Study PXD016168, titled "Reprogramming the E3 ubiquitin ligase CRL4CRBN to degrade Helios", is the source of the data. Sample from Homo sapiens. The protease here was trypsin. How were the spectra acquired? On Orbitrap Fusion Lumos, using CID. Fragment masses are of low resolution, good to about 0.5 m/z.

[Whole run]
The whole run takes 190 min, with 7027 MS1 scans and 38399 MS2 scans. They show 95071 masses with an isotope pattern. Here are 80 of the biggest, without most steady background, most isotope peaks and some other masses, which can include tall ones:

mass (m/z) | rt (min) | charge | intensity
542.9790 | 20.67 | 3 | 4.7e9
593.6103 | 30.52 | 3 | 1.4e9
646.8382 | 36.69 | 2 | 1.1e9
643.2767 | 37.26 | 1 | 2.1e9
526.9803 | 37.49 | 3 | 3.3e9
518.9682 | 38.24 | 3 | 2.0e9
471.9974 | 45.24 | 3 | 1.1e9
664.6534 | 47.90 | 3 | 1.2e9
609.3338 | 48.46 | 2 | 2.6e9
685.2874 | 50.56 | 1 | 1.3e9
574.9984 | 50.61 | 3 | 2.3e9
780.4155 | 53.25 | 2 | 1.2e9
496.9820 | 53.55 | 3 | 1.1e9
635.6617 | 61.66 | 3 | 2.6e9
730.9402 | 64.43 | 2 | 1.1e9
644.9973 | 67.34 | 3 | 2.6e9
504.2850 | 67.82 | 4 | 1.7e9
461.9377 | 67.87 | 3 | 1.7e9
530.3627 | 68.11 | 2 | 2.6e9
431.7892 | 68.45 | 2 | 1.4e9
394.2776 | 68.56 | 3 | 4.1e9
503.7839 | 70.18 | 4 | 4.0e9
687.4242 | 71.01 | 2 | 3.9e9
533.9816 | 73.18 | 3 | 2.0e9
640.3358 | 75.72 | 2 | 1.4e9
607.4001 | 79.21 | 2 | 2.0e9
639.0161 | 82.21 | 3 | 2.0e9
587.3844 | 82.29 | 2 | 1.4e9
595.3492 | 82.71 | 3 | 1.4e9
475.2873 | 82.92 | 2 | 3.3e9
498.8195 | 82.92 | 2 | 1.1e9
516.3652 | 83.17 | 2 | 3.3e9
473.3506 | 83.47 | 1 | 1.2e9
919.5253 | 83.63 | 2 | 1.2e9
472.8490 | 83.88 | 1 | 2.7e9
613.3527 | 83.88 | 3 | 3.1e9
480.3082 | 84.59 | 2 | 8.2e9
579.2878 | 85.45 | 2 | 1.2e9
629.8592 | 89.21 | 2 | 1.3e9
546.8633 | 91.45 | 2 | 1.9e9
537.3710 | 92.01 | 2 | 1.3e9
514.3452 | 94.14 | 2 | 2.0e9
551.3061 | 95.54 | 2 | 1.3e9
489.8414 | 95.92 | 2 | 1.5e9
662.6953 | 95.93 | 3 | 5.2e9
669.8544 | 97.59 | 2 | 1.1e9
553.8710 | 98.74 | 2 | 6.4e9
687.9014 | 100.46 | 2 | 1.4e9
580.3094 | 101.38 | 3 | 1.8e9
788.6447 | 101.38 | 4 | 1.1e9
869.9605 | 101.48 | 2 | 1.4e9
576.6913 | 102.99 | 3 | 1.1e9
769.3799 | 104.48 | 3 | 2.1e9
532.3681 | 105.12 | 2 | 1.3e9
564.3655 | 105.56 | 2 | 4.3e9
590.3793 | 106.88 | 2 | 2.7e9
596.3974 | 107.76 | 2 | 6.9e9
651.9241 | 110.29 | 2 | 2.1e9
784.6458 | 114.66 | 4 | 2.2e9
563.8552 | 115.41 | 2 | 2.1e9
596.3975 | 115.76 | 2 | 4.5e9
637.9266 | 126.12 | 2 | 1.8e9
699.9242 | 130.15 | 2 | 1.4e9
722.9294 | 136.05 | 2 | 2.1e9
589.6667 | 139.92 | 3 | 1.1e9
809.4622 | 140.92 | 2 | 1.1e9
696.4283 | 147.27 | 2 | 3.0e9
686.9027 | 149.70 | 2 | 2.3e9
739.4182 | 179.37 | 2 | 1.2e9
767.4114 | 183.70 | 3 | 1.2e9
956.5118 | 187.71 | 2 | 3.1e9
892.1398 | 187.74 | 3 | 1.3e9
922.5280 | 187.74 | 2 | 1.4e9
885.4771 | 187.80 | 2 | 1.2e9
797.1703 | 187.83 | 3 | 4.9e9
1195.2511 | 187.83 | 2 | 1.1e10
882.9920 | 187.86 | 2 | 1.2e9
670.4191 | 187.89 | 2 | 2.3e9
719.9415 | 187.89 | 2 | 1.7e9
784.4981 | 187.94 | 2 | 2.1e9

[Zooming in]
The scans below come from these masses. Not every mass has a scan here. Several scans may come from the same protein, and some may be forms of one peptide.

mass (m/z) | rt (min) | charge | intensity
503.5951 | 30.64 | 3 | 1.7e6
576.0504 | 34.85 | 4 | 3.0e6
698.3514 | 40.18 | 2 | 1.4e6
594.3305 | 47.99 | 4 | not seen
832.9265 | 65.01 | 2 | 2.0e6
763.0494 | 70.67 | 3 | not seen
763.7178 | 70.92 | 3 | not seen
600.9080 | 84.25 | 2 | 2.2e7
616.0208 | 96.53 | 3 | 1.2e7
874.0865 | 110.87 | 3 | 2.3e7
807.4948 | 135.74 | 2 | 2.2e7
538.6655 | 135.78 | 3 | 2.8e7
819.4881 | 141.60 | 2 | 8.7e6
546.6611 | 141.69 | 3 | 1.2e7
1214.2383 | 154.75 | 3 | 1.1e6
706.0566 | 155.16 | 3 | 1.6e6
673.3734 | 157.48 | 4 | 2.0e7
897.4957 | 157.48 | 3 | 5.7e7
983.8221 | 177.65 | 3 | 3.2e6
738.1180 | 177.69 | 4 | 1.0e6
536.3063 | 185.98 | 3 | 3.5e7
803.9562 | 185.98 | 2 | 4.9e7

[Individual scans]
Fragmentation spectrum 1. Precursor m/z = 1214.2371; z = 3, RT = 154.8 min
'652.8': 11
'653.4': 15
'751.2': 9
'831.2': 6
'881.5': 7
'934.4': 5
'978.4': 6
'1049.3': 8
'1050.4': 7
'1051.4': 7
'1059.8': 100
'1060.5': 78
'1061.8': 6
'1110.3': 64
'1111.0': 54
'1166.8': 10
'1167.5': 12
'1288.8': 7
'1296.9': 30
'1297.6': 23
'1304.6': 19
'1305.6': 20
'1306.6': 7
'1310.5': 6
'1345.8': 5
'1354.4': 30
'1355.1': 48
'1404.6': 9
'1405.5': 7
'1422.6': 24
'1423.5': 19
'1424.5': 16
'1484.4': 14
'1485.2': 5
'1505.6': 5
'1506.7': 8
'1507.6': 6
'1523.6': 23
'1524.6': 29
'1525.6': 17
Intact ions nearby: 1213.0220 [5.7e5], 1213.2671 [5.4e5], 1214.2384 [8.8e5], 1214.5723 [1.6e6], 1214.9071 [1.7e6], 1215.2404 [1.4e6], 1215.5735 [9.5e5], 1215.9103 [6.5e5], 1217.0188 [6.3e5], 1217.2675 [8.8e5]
Candidate: NLC[Carbamidomethyl]SSLC[Carbamidomethyl]VDPYLTPC[Carbamidomethyl]VTC[Carbamidomethyl]PVPTQSGQENSK[TMT6plex]
Confidence: 0.90
Identified fragments: 652.8 (y10^2+); 751.2 (y12^2+); 831.2 (y13^2+); 881.5 (y14^2+); 934.4 (b8); 978.4 (y7); 1049.3 (b9); 1059.8 (y17^2+); 1110.3 (y18^2+); 1166.8 (y19^2+); 1296.9 (y21^2+); 1304.6 (y10); 1354.4 (y22^2+); 1404.6 (b12-H2O or b25^2+); 1422.6 (b12); 1423.5 (b12 13C); 1505.6 (b13-H2O); 1506.7 (b13-NH3); 1507.6 (b13-NH3 13C); 1523.6 (b13)

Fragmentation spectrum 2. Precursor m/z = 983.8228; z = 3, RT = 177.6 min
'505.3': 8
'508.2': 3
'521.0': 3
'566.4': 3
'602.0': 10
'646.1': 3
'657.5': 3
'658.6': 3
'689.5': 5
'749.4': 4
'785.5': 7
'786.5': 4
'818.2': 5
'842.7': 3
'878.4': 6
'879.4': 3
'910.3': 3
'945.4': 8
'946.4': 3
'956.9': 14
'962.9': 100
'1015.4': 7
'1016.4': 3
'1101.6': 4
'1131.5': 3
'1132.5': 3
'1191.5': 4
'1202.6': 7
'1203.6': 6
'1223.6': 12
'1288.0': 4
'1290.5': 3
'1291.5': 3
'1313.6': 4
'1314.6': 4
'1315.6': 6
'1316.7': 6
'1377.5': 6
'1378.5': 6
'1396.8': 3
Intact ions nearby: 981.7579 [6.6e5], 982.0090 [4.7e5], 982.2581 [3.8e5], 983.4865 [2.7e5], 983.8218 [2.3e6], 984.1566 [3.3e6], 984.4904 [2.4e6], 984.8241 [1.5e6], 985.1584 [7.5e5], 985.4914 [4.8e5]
Candidate: [TMT6plex]-NLNTLC[Carbamidomethyl]WAIGSISGAM[Oxidation]HEEDEK[TMT6plex]
Confidence: 0.99
Identified fragments: 505.3 (y2); 508.2 (y6^2+); 602.0 (b8^2+); 749.4 (y4); 785.5 (b5); 786.5 (b5 13C); 878.4 (y5); 879.4 (y5 13C); 945.4 (b6); 946.4 (b6 13C); 1015.4 (y6); 1016.4 (y6 13C); 1131.5 (b7); 1132.5 (b7 13C); 1202.6 (b8); 1203.6 (b8 13C); 1223.6 (b20^2+); 1290.5 (y9); 1315.6 (b9); 1377.5 (y10); 1378.5 (y10 13C)

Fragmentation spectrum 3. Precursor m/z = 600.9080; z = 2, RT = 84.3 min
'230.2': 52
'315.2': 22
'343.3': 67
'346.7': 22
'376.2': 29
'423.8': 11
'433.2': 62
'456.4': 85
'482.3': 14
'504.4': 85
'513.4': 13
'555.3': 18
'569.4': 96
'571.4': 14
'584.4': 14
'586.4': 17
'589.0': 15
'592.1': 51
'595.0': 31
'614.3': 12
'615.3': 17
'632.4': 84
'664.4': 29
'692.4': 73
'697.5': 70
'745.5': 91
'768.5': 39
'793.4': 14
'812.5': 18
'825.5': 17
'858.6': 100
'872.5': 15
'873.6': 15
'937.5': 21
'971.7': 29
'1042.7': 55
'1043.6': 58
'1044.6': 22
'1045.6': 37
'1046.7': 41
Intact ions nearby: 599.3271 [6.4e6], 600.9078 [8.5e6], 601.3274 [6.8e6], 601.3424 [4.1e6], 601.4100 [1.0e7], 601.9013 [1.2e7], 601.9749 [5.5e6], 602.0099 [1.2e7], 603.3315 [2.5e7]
Candidate: [TMT6plex]-LLLQAGK[TMT6plex]
Confidence: 0.99
Identified fragments: 315.2 (a1); 343.3 (b1); 376.2 (y1); 433.2 (y2); 456.4 (b2); 504.4 (y3); 569.4 (b3); 592.1 (prec-H2O^2+); 615.3 (y4-NH3); 632.4 (y4); 697.5 (b4); 745.5 (y5); 768.5 (b5); 825.5 (b6); 858.6 (y6)

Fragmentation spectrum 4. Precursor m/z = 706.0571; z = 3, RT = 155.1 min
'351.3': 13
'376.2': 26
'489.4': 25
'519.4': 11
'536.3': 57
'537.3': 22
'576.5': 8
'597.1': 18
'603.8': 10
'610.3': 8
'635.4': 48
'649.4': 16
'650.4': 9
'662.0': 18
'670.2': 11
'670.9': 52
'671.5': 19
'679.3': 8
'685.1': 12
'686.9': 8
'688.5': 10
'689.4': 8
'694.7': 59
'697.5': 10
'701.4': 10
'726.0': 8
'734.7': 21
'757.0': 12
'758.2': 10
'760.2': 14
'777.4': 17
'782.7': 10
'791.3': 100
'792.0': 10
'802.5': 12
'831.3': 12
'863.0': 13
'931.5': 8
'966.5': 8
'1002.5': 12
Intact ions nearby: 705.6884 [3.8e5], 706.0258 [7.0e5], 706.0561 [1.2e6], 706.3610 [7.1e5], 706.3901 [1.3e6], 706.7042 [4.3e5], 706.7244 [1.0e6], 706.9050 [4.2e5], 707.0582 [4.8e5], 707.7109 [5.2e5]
Candidate: [TMT6plex]-YTISSALNLM[Oxidation]QIC[Carbamidomethyl]K[TMT6plex]
Confidence: 0.99
Identified fragments: 376.2 (y1); 519.4 (y6^2+); 536.3 (y2); 537.3 (y2 13C); 576.5 (y7^2+); 597.1 (b9^2+); 649.4 (y3); 650.4 (y3 13C); 670.2 (b10^2+); 734.7 (b11^2+); 777.4 (y4); 791.3 (b12^2+)

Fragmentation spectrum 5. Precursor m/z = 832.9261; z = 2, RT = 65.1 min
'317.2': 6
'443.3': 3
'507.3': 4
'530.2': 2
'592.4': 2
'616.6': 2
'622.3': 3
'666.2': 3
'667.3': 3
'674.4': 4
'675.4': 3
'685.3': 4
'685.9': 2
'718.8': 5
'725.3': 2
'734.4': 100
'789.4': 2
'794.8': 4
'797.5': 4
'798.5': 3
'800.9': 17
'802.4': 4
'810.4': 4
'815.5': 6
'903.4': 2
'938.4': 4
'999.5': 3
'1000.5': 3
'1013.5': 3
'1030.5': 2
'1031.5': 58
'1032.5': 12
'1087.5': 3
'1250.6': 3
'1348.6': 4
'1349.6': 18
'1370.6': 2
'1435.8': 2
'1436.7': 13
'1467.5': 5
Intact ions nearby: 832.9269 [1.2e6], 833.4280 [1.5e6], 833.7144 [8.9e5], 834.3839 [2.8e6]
Candidate: [TMT6plex]-SQANGAGALSYVSPN
Confidence: 0.70
Identified fragments: 666.2 (y6); 797.5 (b7-H2O); 815.5 (b7); 999.5 (b9); 1435.8 (b13)

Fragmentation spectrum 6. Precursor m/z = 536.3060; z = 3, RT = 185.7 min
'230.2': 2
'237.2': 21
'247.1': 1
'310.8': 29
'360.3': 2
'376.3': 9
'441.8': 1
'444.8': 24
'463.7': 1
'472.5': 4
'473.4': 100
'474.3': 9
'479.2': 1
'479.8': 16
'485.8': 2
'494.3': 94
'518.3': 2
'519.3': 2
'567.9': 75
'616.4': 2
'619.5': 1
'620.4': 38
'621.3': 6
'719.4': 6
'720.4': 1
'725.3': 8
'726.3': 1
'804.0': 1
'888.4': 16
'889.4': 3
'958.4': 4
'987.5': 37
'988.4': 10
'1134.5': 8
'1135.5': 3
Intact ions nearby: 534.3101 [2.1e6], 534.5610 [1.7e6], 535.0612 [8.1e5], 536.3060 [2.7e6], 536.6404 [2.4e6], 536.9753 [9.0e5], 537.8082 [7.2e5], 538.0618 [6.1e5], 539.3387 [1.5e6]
Candidate: [TMT6plex]-SFNFYVFPK[TMT6plex]
Confidence: 0.99
Identified fragments: 237.2 (y2^2+); 310.8 (y3^2+); 360.3 (y4^2+); 376.3 (y1); 444.8 (b5^2+); 473.4 (y2); 474.3 (y2 13C); 494.3 (b6^2+); 567.9 (b7^2+); 620.4 (y3); 621.3 (y3 13C); 719.4 (y4); 720.4 (y4 13C); 725.3 (b4); 726.3 (b4 13C); 888.4 (b5); 889.4 (b5 13C); 987.5 (b6); 988.4 (b6 13C); 1134.5 (b7); 1135.5 (b7 13C)

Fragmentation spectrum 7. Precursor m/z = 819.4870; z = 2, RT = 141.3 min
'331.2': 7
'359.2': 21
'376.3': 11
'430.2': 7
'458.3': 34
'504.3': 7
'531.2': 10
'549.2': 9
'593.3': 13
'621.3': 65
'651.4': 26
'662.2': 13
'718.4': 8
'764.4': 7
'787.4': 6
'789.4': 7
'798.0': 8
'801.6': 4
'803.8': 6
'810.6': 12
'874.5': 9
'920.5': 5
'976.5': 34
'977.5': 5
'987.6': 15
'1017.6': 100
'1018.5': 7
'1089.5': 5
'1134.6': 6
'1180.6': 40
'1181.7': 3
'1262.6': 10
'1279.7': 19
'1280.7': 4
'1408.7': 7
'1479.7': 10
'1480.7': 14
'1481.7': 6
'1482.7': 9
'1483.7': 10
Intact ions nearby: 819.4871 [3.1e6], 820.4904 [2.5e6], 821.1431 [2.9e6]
Candidate: [TMT6plex]-EVYPVGIFQK[TMT6plex]
Confidence: 0.99
Identified fragments: 331.2 (a1); 359.2 (b1); 376.3 (y1); 430.2 (a2); 458.3 (b2); 504.3 (y2); 593.3 (a3); 621.3 (b3); 651.4 (y3); 718.4 (b4); 764.4 (y4); 789.4 (a5); 810.6 (prec-H2O^2+); 874.5 (b6); 920.5 (y6); 987.6 (b7); 1017.6 (y7); 1018.5 (y7 13C); 1134.6 (b8); 1180.6 (y8); 1181.7 (y8 13C); 1262.6 (b9); 1279.7 (y9); 1280.7 (y9 13C)

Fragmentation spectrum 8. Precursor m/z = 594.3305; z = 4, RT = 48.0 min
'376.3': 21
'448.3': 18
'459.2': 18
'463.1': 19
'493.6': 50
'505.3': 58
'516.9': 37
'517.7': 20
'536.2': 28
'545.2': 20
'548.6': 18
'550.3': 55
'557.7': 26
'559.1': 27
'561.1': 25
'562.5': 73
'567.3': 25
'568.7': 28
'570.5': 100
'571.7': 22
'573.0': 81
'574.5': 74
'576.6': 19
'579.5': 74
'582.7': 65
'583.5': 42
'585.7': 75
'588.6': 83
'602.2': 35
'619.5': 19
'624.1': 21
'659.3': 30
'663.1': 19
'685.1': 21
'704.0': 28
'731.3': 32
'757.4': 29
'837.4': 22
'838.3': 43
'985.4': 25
Candidate: no peptide assigned

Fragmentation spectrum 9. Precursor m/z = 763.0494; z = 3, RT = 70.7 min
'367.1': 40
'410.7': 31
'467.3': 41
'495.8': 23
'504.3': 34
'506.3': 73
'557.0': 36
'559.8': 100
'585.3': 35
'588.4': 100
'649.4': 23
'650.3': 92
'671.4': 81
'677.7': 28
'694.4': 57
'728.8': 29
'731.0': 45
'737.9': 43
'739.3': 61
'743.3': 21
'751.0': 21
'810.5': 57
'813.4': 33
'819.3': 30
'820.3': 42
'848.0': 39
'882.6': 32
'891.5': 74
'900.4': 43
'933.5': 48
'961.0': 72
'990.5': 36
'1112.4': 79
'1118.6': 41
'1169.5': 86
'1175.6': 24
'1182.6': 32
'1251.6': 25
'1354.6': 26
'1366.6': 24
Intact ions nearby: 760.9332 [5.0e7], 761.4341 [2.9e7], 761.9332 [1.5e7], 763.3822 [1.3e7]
Candidate: [TMT6plex]-HPGLGELGQGPDSYGSPSFR
Confidence: 0.99
Identified fragments: 367.1 (b1); 410.7 (b6^2+); 467.3 (b7^2+); 495.8 (b8^2+); 506.3 (y4); 557.0 (y10^2+); 559.8 (b9^2+); 585.3 (y11^2+); 588.4 (b10^2+); 649.4 (y12^2+); 650.3 (y6); 677.7 (y13^2+); 694.4 (b12^2+); 728.8 (b13-H2O^2+); 737.9 (b13^2+); 810.5 (b14-H2O^2+); 813.4 (y7); 819.3 (b14^2+); 820.3 (b6); 848.0 (b15^2+); 891.5 (b16^2+); 900.4 (y8); 933.5 (b7); 961.0 (y19^2+); 990.5 (b8); 1112.4 (y10); 1118.6 (b9); 1169.5 (y11); 1175.6 (b10); 1354.6 (y13)

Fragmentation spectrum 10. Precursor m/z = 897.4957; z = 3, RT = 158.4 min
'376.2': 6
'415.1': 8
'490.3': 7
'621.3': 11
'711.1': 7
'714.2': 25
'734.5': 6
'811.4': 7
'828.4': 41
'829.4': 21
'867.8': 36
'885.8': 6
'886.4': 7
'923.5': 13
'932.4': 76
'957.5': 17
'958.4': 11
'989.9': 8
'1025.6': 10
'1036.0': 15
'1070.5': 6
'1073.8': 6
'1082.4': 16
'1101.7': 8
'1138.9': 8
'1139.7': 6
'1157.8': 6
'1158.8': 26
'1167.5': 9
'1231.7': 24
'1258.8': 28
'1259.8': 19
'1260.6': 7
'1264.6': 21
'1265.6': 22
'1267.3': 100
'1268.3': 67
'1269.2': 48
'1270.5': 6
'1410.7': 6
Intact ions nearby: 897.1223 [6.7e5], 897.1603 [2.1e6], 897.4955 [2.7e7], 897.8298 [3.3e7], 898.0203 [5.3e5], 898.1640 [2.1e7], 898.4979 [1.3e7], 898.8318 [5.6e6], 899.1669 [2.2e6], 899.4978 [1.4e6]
Candidate: [TMT6plex]-GQLNADEISLRPAQSFLMNK[TMT6plex]
Confidence: 0.99
Identified fragments: 376.2 (y1); 415.1 (b2); 490.3 (y2); 621.3 (y3); 711.1 (y10^2+); 714.2 (b11^2+); 734.5 (y4); 828.4 (b6); 829.4 (b6 13C); 867.8 (y13^2+); 923.5 (y14-NH3^2+ or y14-H2O^2+); 932.4 (y14^2+); 957.5 (b7); 958.4 (b7 13C); 989.9 (y15^2+); 1036.0 (b17^2+); 1070.5 (b8); 1082.4 (y17^2+); 1167.5 (y8); 1264.6 (y9); 1270.5 (b10)

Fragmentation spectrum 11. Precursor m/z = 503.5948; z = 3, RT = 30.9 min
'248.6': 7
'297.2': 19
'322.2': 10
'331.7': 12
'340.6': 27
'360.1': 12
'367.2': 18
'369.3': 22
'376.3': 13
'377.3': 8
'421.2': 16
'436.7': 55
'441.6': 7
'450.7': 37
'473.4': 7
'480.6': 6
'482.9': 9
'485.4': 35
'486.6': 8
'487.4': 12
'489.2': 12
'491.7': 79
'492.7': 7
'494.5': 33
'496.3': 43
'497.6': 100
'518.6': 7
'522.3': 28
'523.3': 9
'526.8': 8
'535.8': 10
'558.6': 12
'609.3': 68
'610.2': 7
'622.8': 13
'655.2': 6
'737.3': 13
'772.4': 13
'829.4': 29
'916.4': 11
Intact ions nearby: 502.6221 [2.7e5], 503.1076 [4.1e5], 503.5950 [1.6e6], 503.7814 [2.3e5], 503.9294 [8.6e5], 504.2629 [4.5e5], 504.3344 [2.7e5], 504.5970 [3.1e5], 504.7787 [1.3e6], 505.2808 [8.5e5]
Candidate: [TMT6plex]-HEPSGYSTVFR
Confidence: 0.99
Identified fragments: 248.6 (b2^2+); 297.2 (b3^2+); 322.2 (y2); 340.6 (b4^2+); 360.1 (b5-H2O^2+); 367.2 (b1); 369.3 (b5^2+); 421.2 (y3); 441.6 (b6-H2O^2+); 450.7 (b6^2+); 485.4 (b7-H2O^2+); 494.5 (b7^2+); 496.3 (b2); 497.6 (prec-H2O^3+); 522.3 (y4); 523.3 (y4 13C); 535.8 (b8-H2O^2+); 609.3 (y5); 610.2 (y5 13C); 737.3 (b5); 772.4 (y6); 829.4 (y7); 916.4 (y8)

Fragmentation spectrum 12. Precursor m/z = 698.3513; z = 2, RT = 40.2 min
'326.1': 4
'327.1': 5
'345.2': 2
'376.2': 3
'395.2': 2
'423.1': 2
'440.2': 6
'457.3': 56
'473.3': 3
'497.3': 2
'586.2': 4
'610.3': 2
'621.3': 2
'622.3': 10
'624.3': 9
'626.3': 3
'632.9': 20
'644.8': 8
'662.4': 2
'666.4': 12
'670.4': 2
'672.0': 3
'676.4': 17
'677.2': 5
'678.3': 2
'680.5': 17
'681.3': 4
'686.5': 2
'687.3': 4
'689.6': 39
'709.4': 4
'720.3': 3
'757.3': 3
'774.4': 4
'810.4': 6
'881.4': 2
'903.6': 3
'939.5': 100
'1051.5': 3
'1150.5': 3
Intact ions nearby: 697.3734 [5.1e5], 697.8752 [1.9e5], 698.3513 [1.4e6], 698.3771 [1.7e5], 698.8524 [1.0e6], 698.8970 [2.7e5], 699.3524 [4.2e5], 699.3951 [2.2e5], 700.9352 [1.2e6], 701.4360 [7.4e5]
Candidate: [TMT6plex]-QTYSTEPNNL
Confidence: 0.99
Identified fragments: 440.2 (y4-NH3); 457.3 (y4); 586.2 (y5); 622.3 (b3); 670.4 (y6-NH3); 687.3 (y6); 689.6 (prec-H2O^2+); 709.4 (b4); 757.3 (y7-NH3); 774.4 (y7); 810.4 (b5); 939.5 (b6); 1150.5 (b8)

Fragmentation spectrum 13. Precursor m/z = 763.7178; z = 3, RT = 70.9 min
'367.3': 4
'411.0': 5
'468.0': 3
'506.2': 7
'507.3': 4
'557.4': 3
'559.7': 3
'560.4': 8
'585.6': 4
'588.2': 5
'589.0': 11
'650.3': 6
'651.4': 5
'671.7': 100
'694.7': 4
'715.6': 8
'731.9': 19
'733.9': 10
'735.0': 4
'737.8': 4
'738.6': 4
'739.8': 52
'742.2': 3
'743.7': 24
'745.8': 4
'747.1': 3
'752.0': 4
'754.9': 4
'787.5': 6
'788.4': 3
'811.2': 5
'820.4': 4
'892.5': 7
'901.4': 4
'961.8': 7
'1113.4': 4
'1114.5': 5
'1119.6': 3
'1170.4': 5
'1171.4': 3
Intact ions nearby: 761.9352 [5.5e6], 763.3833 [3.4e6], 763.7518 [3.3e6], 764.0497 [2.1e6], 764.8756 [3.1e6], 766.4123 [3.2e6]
Candidate: [TMT6plex]-HPGLGELGQGPDSYGSPSFR as its M+2 isotope
Confidence: 0.80
Identified fragments: 367.3 (b1); 506.2 (y4); 585.6 (y11^2+); 588.2 (b10^2+); 650.3 (y6); 733.9 (y14^2+); 737.8 (b13^2+); 820.4 (b6)

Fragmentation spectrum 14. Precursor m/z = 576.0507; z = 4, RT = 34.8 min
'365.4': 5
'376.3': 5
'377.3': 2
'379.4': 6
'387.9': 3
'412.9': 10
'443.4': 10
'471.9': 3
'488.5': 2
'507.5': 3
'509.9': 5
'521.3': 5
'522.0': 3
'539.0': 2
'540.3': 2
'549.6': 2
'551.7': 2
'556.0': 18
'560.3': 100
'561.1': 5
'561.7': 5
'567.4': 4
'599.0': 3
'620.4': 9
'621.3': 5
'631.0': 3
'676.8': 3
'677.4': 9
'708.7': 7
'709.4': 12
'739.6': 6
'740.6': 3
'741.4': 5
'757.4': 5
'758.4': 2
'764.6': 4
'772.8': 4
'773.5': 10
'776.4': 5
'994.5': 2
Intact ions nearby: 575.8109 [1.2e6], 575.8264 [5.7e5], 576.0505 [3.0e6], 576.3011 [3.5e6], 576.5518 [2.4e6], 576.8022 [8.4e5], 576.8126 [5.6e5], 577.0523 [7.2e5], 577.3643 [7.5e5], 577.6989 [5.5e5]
Candidate: [TMT6plex]-YQVHQGVC[Carbamidomethyl]M[Oxidation]EVSPLRPR
Confidence: 0.99
Identified fragments: 412.9 (y7^2+); 443.4 (b5^2+); 620.4 (b3); 677.4 (b15^3+); 757.4 (b4); 758.4 (b4 13C)

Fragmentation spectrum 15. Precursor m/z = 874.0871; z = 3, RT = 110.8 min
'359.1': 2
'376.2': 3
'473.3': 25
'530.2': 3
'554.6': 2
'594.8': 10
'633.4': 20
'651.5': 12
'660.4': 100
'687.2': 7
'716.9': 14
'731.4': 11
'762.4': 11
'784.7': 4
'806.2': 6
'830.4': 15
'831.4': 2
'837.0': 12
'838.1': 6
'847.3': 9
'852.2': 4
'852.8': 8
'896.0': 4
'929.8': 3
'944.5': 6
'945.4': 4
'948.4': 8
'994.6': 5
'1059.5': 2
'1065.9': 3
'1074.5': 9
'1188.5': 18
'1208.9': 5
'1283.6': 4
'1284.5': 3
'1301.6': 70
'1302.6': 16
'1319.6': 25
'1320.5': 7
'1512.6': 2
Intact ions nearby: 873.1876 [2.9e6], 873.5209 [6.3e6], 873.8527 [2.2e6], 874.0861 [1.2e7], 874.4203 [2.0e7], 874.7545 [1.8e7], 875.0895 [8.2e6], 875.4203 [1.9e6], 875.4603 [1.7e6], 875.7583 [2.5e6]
Candidate: [TMT6plex]-ESEGVVNDELPNC[Carbamidomethyl]WEC[Carbamidomethyl]PK[TMT6plex]
Confidence: 0.99
Identified fragments: 359.1 (b1); 376.2 (y1); 473.3 (y2); 530.2 (b8^2+); 594.8 (b9^2+); 633.4 (y3); 651.5 (b10^2+); 660.4 (y8^2+); 716.9 (y9^2+); 731.4 (b5); 762.4 (y4); 830.4 (b6); 831.4 (b6 13C); 837.0 (b13^2+); 896.0 (y12^2+); 929.8 (b14^2+); 944.5 (b7); 948.4 (y5); 994.6 (b15^2+); 1059.5 (b8); 1074.5 (b16^2+); 1188.5 (b9); 1283.6 (b10-H2O); 1284.5 (b10-H2O 13C); 1301.6 (b10); 1319.6 (y8); 1320.5 (y8 13C); 1512.6 (b12)

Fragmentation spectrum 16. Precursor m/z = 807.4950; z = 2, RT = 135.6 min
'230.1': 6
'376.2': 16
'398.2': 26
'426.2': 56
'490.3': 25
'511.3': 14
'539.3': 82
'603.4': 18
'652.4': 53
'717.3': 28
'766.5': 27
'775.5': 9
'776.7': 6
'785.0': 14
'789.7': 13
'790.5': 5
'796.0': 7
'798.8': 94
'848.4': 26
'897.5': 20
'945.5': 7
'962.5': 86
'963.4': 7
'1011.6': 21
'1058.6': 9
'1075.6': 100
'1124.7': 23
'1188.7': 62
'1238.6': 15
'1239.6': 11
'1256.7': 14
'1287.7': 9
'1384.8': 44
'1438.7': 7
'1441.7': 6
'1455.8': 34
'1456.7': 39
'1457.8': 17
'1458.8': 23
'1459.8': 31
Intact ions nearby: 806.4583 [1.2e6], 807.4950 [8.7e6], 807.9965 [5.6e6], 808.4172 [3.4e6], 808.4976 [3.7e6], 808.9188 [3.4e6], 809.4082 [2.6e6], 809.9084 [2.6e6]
Candidate: [TMT6plex]-PVIINMNLNK[TMT6plex]
Confidence: 0.99
Identified fragments: 376.2 (y1); 398.2 (a2); 426.2 (b2); 490.3 (y2); 511.3 (a3); 539.3 (b3); 603.4 (y3); 652.4 (b4); 717.3 (y4); 766.5 (b5); 798.8 (prec-H2O^2+); 848.4 (y5); 897.5 (b6); 945.5 (y6-NH3); 962.5 (y6); 963.4 (y6 13C); 1011.6 (b7); 1058.6 (y7-NH3); 1075.6 (y7); 1124.7 (b8); 1188.7 (y8); 1238.6 (b9); 1239.6 (b9 13C); 1287.7 (y9)

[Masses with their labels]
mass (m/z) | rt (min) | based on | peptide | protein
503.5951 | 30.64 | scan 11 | [TMT6plex]-HEPSGYSTVFR | SORL1
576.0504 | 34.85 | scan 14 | [TMT6plex]-YQVHQGVC[Carbamidomethyl]M[Oxidation]EVSPLRPR | MRM1
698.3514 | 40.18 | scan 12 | [TMT6plex]-QTYSTEPNNL | RPL28
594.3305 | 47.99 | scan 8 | not assigned | -
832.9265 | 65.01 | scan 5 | [TMT6plex]-SQANGAGALSYVSPN (uncertain) | PARN, if the peptide is right
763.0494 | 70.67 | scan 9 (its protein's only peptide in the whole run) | [TMT6plex]-HPGLGELGQGPDSYGSPSFR | RORC (or a close relative) (rests on one peptide)
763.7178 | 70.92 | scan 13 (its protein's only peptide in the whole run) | [TMT6plex]-HPGLGELGQGPDSYGSPSFR as its M+2 isotope (uncertain) | RORC (or a close relative), if the peptide is right (rests on one peptide)
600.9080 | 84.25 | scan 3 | [TMT6plex]-LLLQAGK[TMT6plex] | MRM1
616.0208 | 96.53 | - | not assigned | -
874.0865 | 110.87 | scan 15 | [TMT6plex]-ESEGVVNDELPNC[Carbamidomethyl]WEC[Carbamidomethyl]PK[TMT6plex] | KDM2B
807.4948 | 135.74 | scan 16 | [TMT6plex]-PVIINMNLNK[TMT6plex] | RLIG1
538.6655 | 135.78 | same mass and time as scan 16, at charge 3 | [TMT6plex]-PVIINMNLNK[TMT6plex] | RLIG1
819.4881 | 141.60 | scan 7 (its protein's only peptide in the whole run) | [TMT6plex]-EVYPVGIFQK[TMT6plex] | MAD2L2 (rests on one peptide)
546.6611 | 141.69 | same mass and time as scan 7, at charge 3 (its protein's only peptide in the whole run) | [TMT6plex]-EVYPVGIFQK[TMT6plex] | MAD2L2 (rests on one peptide)
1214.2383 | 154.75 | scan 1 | NLC[Carbamidomethyl]SSLC[Carbamidomethyl]VDPYLTPC[Carbamidomethyl]VTC[Carbamidomethyl]PVPTQSGQENSK[TMT6plex] | BTAF1
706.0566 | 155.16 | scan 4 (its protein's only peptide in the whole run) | [TMT6plex]-YTISSALNLM[Oxidation]QIC[Carbamidomethyl]K[TMT6plex] | RPP30 (rests on one peptide)
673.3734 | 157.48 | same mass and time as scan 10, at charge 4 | [TMT6plex]-GQLNADEISLRPAQSFLMNK[TMT6plex] | EIF4G2
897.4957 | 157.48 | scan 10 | [TMT6plex]-GQLNADEISLRPAQSFLMNK[TMT6plex] | EIF4G2
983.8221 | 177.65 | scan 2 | [TMT6plex]-NLNTLC[Carbamidomethyl]WAIGSISGAM[Oxidation]HEEDEK[TMT6plex] | XPO1
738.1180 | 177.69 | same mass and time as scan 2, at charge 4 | [TMT6plex]-NLNTLC[Carbamidomethyl]WAIGSISGAM[Oxidation]HEEDEK[TMT6plex] | XPO1
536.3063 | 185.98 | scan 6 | [TMT6plex]-SFNFYVFPK[TMT6plex] | PARN
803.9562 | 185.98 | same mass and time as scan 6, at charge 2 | [TMT6plex]-SFNFYVFPK[TMT6plex] | PARN

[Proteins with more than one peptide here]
- Scans 3 and 14: 2 peptides of rRNA methyltransferase 1, mitochondrial (MRM1, Q6IN84). These scans cover residues 72-78 and 113-129 of its 353 residues.